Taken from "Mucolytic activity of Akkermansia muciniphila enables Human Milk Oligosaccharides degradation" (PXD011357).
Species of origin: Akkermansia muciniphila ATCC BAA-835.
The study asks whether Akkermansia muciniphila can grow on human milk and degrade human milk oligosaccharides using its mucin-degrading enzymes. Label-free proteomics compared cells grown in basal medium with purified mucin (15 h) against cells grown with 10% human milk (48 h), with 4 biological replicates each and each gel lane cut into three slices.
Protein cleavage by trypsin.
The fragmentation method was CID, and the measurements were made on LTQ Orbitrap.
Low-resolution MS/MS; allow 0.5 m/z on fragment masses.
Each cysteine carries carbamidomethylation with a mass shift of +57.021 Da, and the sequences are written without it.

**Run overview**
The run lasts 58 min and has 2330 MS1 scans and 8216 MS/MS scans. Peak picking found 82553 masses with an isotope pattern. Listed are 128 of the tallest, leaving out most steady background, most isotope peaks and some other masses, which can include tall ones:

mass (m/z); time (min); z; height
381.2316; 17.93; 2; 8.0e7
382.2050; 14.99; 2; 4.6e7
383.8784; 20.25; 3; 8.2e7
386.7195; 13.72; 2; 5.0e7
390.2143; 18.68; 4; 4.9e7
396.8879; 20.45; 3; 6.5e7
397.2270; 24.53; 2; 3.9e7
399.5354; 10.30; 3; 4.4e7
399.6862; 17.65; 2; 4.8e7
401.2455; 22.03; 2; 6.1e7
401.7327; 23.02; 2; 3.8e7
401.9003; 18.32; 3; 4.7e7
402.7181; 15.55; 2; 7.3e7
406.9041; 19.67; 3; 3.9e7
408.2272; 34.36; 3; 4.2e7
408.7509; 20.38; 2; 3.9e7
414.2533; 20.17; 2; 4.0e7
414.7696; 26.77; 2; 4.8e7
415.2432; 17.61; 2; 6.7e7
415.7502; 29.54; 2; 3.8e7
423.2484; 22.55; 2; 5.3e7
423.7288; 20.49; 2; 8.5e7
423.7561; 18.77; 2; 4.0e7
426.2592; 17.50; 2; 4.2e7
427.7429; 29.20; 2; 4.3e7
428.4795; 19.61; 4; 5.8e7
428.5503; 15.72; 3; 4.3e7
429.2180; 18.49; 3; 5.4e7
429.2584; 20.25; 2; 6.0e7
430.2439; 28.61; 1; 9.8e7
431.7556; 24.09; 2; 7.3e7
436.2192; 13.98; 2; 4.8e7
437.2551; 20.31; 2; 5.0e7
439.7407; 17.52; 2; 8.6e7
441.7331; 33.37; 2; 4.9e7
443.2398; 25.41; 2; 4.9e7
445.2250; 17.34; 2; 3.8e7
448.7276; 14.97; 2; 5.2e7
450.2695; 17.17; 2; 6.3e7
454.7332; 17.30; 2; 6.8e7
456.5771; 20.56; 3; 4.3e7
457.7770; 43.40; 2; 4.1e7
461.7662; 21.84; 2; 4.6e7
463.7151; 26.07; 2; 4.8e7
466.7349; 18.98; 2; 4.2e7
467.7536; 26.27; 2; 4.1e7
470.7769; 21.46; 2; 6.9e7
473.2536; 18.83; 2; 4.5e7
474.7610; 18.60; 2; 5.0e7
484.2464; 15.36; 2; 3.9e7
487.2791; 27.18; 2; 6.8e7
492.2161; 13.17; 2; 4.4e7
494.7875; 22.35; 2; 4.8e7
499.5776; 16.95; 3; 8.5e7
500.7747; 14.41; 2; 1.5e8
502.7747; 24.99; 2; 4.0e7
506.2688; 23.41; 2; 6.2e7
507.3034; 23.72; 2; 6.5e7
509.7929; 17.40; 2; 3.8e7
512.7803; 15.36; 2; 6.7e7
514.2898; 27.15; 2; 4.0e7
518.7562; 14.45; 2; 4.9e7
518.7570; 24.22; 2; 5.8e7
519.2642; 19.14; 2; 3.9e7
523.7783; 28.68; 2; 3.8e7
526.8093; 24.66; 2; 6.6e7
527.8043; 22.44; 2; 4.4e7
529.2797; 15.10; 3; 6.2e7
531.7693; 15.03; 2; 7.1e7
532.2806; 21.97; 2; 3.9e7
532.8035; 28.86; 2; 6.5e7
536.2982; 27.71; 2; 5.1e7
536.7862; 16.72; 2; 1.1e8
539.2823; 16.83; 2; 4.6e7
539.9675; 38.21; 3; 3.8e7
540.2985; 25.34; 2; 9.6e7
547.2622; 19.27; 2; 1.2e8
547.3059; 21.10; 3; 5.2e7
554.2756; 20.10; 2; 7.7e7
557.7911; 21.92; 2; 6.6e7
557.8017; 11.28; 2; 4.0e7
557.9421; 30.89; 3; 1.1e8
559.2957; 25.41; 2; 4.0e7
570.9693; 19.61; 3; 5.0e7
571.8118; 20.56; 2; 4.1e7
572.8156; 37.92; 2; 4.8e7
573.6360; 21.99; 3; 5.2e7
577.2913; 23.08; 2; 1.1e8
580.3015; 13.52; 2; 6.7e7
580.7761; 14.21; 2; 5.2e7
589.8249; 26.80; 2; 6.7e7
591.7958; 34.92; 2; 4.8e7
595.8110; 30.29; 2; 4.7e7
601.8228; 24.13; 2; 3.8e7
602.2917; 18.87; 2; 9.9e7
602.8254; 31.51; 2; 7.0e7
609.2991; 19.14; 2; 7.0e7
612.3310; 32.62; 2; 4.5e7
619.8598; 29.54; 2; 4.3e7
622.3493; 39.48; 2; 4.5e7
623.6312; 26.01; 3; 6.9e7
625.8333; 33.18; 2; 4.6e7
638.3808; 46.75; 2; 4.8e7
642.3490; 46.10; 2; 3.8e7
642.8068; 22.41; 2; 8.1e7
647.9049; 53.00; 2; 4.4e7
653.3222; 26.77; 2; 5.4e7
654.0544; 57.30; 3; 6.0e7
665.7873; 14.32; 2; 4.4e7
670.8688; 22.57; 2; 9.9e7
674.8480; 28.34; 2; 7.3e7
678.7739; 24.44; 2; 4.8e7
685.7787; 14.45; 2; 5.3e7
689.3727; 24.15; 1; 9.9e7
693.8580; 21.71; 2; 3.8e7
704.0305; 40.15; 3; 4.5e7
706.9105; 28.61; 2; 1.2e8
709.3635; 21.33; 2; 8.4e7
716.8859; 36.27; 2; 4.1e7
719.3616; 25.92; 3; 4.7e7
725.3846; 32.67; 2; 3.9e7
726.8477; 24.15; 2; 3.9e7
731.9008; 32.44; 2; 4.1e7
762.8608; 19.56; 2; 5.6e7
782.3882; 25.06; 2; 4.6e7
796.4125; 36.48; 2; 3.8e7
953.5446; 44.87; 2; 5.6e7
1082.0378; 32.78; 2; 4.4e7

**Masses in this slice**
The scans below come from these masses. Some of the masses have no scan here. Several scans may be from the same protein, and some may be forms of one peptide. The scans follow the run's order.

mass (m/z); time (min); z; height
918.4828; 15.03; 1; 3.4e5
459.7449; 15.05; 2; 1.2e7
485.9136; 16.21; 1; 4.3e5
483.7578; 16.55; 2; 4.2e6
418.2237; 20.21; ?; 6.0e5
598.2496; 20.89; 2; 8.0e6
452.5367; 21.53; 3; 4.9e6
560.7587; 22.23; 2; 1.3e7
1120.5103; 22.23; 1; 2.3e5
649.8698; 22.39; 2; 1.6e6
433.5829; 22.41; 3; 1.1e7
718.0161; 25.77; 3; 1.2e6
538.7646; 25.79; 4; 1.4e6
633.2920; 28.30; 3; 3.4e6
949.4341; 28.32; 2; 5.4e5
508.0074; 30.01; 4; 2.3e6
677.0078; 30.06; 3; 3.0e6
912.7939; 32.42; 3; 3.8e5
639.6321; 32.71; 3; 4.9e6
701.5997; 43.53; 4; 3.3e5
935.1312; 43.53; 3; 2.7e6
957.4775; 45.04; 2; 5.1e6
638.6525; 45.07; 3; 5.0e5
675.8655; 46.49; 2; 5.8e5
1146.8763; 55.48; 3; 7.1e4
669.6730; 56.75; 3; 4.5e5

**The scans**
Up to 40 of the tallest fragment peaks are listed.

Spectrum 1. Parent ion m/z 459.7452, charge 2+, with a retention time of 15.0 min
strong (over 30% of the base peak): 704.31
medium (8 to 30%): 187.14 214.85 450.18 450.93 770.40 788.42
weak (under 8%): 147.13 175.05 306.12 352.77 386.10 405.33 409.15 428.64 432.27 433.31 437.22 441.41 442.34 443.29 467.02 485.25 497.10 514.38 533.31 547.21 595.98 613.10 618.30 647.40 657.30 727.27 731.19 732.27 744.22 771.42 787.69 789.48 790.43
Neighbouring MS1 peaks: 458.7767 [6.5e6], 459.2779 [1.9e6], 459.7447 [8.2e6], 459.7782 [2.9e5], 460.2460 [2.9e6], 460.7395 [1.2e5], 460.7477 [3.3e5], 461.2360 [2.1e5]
Match: TIGNQVMR
Posterior probability: 99%
Annotation: y1 at 175.05 | a2 at 187.14 | b2 at 214.85 | y2 at 306.12 | y6++ at 352.77 | y3 at 405.33 | y7++ at 409.15 | b6 at 613.10 | y5 at 647.40 | y6 at 704.31

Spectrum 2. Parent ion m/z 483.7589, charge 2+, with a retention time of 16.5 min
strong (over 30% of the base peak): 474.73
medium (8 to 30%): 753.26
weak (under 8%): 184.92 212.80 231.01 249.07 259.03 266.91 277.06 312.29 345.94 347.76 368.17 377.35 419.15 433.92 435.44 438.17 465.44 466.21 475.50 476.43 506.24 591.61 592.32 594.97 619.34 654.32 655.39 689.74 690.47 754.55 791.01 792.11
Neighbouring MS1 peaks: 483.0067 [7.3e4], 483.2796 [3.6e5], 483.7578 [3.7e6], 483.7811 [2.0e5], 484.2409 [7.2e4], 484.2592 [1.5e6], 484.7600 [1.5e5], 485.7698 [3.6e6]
Match: EFALACKK
Posterior probability: 98%
Annotation: a2 at 249.07 | y7++ at 419.15 | p-H2O++ at 474.73 | y4 at 506.24 | y5 at 619.34 | y6 at 690.47

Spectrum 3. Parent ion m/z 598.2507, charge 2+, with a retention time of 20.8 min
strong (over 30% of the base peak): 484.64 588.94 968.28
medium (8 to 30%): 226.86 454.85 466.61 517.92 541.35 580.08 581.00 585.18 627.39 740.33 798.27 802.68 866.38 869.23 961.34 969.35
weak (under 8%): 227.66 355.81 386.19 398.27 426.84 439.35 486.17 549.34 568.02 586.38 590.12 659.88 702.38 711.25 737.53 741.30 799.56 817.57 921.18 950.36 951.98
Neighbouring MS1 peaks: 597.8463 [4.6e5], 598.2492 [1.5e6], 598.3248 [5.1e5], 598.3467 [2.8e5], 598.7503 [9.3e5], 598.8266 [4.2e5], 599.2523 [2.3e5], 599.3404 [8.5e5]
Match: EWGYGDEDPK
Posterior probability: 60%
Could also be: something unlisted [40%]
Annotation: y5-H2O at 585.18 | p-H2O++ at 588.94

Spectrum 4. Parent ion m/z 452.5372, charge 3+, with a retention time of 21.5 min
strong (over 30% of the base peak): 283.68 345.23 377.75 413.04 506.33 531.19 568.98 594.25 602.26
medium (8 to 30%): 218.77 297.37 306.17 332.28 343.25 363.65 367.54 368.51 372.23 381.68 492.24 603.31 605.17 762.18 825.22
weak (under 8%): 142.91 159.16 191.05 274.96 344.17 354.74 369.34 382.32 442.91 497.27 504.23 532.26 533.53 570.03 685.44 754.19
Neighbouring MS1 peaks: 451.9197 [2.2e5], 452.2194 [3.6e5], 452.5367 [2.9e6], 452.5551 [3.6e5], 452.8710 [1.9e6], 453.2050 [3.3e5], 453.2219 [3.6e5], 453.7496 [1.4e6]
Match: HHDGFCAWPTK
Posterior probability: 99%
Annotation: Imm-W at 159.16 | b2 at 274.96 | b5++ at 297.37 | y3 at 345.23 | b6++ at 377.75 | y6++ at 381.68 | b7++ at 413.04 | b8-H2O++ at 497.27 | b8++ at 506.33 | y4 at 531.19 | y4 isotope at 532.26 | b5 at 594.25 | y5 at 602.26 | y5 isotope at 603.31 | b10++ at 605.17 | b6 at 754.19 | y6 at 762.18 | b7 at 825.22

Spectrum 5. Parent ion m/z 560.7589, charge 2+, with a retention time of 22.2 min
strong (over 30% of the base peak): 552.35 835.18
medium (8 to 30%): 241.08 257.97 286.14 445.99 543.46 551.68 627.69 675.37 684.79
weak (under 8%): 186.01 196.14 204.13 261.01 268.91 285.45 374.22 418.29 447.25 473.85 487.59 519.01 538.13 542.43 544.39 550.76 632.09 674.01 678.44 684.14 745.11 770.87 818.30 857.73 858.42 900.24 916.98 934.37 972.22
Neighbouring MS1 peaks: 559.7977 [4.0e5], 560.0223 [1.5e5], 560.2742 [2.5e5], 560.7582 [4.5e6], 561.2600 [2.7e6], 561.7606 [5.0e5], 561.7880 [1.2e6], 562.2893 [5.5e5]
Match: WVCIDNEGK
Posterior probability: 99%
Annotation: y2-H2O at 186.01 | y2 at 204.13 | a2 at 257.97 | b2 at 286.14 | b3 at 445.99 | y4 at 447.25 | p-H2O++ at 551.68 | y6 at 675.37 | y7-NH3 at 818.30 | y7 at 835.18 | b7-NH3 at 900.24 | y8 at 934.37

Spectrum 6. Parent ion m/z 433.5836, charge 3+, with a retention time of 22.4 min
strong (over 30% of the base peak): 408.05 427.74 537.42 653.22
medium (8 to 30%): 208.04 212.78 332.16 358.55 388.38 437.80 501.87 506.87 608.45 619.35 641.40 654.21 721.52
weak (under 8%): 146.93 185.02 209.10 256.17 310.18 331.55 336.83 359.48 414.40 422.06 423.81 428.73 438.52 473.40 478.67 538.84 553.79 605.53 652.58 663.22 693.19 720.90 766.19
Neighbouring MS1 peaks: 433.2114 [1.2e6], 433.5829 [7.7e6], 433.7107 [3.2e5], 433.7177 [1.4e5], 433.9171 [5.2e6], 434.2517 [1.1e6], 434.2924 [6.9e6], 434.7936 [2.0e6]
Match: QPAGAVRPSIFR
Posterior probability: 99%
Annotation: b2-H2O at 208.04 | b7-NH3++ or b7-H2O++ at 332.16 | y10+++ at 358.55 | y6++ at 388.38 | b5-NH3 at 408.05 | p-H2O+++ at 427.74 | y7++ at 437.80 | y8++ at 473.40 | y9++ at 501.87 | y10++ at 537.42 | y5 at 619.35

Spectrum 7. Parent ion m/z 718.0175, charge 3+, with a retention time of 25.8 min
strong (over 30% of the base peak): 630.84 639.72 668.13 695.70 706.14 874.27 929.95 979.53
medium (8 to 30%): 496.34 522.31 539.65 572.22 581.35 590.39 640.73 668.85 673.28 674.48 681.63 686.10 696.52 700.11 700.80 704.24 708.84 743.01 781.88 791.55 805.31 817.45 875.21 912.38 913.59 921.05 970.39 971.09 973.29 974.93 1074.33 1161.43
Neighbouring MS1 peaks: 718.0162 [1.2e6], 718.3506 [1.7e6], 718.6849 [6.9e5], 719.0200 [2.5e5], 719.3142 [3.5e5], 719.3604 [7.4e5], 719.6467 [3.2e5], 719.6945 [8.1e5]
Match: GHVNYPHWSTVGLNGGGGGTGK
Posterior probability: 99%
Annotation: b8++ at 496.34 | b9++ at 539.65 | y8-H2O or y14-H2O++ at 572.22 | y14++ at 581.35 | b10++ or y8 at 590.39 | b11-H2O++ at 630.84 | b11++ at 639.72 | b6 or b12++ at 668.13 | y9 at 704.24 | y16++ at 743.01 | b14++ at 781.88 | y17++ at 791.55 | b7 at 805.31 | y10 at 817.45 | y11 at 874.27 | y11 isotope at 875.21 | y19++ at 929.95 | y12 or b8-H2O at 973.29 | b20++ at 974.93 | y20++ at 979.53 | y13 at 1074.33 | y14 or b10-H2O at 1161.43

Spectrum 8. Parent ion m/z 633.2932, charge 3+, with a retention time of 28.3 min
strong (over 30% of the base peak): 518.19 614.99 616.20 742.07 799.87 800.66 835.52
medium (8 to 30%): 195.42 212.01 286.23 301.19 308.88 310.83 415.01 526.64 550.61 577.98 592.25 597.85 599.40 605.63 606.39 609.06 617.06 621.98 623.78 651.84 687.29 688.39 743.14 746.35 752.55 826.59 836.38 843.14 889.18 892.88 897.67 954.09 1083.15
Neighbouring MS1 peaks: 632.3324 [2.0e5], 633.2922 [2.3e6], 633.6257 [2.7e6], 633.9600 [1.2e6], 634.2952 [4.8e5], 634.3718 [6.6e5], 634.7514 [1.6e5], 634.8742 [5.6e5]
Match: NNADYGKDGYLDVYYK
Posterior probability: 99%
Annotation: b2-NH3 at 212.01 | b4 at 415.01 | y11-H2O++ at 651.84 | y5 at 687.29 | y12++ at 742.07 | b7-NH3 at 746.35 | y13++ at 799.87 | y6 at 800.66 | y14-H2O++ at 826.59 | y14++ at 835.52 | y15++ at 892.88

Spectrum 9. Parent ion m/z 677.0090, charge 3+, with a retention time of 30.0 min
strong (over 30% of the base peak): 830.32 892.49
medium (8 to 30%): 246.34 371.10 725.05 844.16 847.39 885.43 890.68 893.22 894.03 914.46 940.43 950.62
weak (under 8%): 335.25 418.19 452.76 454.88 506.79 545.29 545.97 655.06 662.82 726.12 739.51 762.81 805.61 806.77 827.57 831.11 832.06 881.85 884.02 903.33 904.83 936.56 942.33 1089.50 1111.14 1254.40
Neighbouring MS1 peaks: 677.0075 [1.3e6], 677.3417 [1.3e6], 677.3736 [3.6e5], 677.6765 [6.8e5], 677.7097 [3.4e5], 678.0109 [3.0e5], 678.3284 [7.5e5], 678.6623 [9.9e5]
Match: KIQPSCIIWGAGHYGDAR
Posterior probability: 99%
Annotation: y2 at 246.34 | y4 at 418.19 | y10++ at 545.29 | b13++ at 725.05 | b7 at 827.57 | y15++ at 830.32 | y16-H2O++ or y9-H2O at 885.43 | b16++ at 892.49 | y9 at 903.33 | b8 at 940.43 | y17++ at 950.62 | y10 at 1089.50

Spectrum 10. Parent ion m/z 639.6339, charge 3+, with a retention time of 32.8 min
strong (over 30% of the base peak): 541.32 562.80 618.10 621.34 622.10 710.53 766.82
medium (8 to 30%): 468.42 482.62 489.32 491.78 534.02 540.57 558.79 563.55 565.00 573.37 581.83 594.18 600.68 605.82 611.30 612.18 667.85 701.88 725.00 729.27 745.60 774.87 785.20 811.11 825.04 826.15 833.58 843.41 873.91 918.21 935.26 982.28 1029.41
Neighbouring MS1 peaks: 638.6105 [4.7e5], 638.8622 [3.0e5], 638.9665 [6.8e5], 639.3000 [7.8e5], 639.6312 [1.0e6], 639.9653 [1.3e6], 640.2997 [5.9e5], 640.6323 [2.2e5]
Match: no peptide assigned

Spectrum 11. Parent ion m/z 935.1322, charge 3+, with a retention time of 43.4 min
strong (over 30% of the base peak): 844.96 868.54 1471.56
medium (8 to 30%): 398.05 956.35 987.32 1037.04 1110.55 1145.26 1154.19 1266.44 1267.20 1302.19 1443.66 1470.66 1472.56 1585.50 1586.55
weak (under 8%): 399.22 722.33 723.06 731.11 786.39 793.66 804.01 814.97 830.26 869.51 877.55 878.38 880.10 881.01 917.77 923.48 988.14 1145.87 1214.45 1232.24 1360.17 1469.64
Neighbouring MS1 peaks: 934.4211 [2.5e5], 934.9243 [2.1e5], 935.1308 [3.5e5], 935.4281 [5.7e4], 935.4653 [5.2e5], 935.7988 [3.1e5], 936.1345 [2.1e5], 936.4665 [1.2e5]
Match: AEAPQSFVVDMGKPYQVSSFSYLPR
Posterior probability: 99%
Annotation: y12++ at 722.33 | b7 at 731.11 | y13++ at 786.39 | y14++ at 814.97 | b8 at 830.26 | y22+++ at 844.96 | y23+++ at 868.54 | y8 at 956.35 | y17++ at 987.32 | y18++ at 1037.04 | y19++ at 1110.55 | y20-H2O++ at 1145.26 | y20++ at 1154.19 | b12-H2O at 1214.45 | y22++ or b23++ at 1266.44 | y23++ at 1302.19 | y12 at 1443.66

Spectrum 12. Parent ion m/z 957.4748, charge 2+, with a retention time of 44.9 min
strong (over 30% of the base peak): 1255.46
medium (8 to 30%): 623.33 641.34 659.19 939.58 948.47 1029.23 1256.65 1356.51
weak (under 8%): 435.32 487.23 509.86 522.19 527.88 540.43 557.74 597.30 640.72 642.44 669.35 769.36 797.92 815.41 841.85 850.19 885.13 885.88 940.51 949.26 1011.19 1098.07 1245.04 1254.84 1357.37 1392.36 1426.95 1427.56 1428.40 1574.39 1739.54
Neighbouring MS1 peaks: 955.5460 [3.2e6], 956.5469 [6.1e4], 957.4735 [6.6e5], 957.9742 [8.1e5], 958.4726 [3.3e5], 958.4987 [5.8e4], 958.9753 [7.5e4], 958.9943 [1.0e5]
Match: ITGSQATPCISEFSLFR
Posterior probability: 99%
Annotation: y3 at 435.32 | b5 at 487.23 | y4 at 522.19 | b7-H2O at 641.34 | b7-H2O isotope at 642.44 | b7 at 659.19 | y5 at 669.35 | y13-H2O++ at 769.36 | y15++ at 850.19 | y7 at 885.13 | p-H2O++ at 948.47 | b10-H2O at 1011.19 | b10 at 1029.23 | y10 at 1255.46 | y10 isotope at 1256.65 | y11 at 1356.51 | y11 isotope at 1357.37 | b13 at 1392.36 | y12 at 1427.56 | y12 isotope at 1428.40 | b16 at 1739.54

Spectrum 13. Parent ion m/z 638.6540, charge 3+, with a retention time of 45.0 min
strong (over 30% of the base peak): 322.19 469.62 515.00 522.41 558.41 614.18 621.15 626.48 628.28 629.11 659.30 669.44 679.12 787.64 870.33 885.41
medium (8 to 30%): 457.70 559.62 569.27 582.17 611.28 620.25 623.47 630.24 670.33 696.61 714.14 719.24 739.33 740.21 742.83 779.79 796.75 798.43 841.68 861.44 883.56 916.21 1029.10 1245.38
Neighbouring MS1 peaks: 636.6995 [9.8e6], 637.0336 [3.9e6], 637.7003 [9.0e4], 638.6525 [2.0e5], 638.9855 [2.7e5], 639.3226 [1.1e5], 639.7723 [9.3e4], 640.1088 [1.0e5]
Same neutral mass as scan 12, at another charge and at about the same time. Shared peaks include scan 12's b7, y4, y5 and y7.
Match: ITGSQATPCISEFSLFR
Posterior probability: 99%
Annotation: y2 at 322.19 | b10++ at 515.00 | y4 at 522.41 | b6 at 558.41 | b12-H2O++ at 614.18 | b12++ at 623.47 | y10++ at 628.28 | b7 at 659.30 | y5 at 669.44 | y5 isotope at 670.33 | y11++ at 679.12 | y12++ at 714.14 | b14++ at 740.21 | b15++ at 796.75 | y6 at 798.43 | b16-H2O++ at 861.44 | b16++ at 870.33 | y7 at 885.41 | b9 at 916.21 | b12 at 1245.38

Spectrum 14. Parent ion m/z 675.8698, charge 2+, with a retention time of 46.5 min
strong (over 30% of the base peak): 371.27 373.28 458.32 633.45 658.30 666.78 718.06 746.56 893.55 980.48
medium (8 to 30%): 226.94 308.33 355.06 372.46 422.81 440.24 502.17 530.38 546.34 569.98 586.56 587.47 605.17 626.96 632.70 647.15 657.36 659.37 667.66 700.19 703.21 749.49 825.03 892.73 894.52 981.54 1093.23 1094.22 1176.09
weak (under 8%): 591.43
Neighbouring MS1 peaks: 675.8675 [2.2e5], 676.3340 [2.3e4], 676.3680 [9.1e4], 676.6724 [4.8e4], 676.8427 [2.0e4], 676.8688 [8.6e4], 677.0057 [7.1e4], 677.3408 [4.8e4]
Match: CPLSFLPVYVR
Posterior probability: 99%
Annotation: b3 at 371.27 | b3 isotope at 372.46 | b4-H2O at 440.24 | b4 at 458.32 | b5 at 605.17 | y5 at 633.45 | p-H2O++ at 666.78 | y6 at 746.56 | y7 at 893.55 | y8 at 980.48 | y8 isotope at 981.54

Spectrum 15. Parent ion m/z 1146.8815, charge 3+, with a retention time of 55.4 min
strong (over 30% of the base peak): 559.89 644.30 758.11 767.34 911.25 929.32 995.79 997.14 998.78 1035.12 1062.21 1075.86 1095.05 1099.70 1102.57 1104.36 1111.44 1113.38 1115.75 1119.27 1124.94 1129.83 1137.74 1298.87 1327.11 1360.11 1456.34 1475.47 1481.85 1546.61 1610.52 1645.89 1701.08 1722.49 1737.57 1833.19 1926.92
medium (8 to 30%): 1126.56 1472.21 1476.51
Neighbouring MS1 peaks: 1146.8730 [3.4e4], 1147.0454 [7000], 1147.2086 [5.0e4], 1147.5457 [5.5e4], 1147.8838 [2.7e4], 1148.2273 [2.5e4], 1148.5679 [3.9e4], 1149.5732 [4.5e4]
Match: unassigned

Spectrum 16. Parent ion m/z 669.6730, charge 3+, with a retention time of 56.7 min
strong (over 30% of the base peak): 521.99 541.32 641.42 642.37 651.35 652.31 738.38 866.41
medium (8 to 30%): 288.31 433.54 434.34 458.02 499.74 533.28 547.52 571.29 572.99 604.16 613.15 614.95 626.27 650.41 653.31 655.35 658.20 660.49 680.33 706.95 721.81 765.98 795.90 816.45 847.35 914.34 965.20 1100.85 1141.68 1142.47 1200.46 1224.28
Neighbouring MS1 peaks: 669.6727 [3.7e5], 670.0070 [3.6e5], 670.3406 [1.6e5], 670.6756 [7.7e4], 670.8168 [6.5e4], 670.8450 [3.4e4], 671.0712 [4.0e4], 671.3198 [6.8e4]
Match: VKSPEELMQVWFDSVGR
Posterior probability: 99%
Annotation: b8++ at 458.02 | b9++ at 521.99 | y5 at 533.28 | b5 at 541.32 | y9++ at 547.52 | b10++ at 571.29 | y10++ at 613.15 | b6-H2O at 652.31 | b11-H2O++ at 655.35 | y11-H2O++ at 660.49 | y6 at 680.33 | y14++ at 847.35 | y7 at 866.41 | b8 at 914.34 | b10 at 1141.68

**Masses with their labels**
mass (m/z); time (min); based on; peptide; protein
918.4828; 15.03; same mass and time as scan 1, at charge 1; TIGNQVMR; alpha-L-fucosidase (B2UNB9)
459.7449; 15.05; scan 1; TIGNQVMR; alpha-L-fucosidase (B2UNB9)
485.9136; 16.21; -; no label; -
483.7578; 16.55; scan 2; EFALACKK; alpha-L-fucosidase (B2UNB9)
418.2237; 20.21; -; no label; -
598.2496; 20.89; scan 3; EWGYGDEDPK (uncertain); alpha-L-fucosidase (B2UNB9), if the peptide is right
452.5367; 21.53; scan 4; HHDGFCAWPTK; alpha-L-fucosidase (B2UNB9)
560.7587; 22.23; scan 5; WVCIDNEGK; alpha-L-fucosidase (B2UNB9)
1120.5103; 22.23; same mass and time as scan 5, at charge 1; WVCIDNEGK; alpha-L-fucosidase (B2UNB9)
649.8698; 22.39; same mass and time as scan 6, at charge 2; QPAGAVRPSIFR; alpha-L-fucosidase (B2UNB9)
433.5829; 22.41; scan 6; QPAGAVRPSIFR; alpha-L-fucosidase (B2UNB9)
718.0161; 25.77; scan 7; GHVNYPHWSTVGLNGGGGGTGK; alpha-L-fucosidase (B2UNB9)
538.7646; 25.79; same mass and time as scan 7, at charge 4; GHVNYPHWSTVGLNGGGGGTGK; alpha-L-fucosidase (B2UNB9)
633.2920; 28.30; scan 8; NNADYGKDGYLDVYYK; alpha-L-fucosidase (B2UNB9)
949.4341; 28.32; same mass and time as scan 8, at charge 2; NNADYGKDGYLDVYYK; alpha-L-fucosidase (B2UNB9)
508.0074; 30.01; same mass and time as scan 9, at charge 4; KIQPSCIIWGAGHYGDAR; alpha-L-fucosidase (B2UNB9)
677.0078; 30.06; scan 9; KIQPSCIIWGAGHYGDAR; alpha-L-fucosidase (B2UNB9)
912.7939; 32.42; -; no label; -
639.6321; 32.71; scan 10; no label; -
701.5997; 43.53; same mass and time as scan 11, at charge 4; AEAPQSFVVDMGKPYQVSSFSYLPR; alpha-L-fucosidase (B2UNB9)
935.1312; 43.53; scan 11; AEAPQSFVVDMGKPYQVSSFSYLPR; alpha-L-fucosidase (B2UNB9)
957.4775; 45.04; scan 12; ITGSQATPCISEFSLFR; alpha-L-fucosidase (B2UNB9)
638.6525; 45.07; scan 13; ITGSQATPCISEFSLFR; alpha-L-fucosidase (B2UNB9)
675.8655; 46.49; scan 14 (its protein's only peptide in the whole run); CPLSFLPVYVR; Alpha-glucosidase (B2UN73) (rests on one peptide)
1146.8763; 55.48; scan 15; no label; -
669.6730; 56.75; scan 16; VKSPEELMQVWFDSVGR; alpha-L-fucosidase (B2UNB9)

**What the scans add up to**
- Scans 1, 2, 4, 5, 6, 7, 8, 9, 11, 12, 13 and 16: 11 peptides of alpha-L-fucosidase (Amuc_0392, B2UNB9). These scans cover residues 116-126, 147-154, 169-184, 238-255, 262-283, 313-329, 449-465, 480-508 and 603-627 of its 709 residues. Scan 3 may belong here too.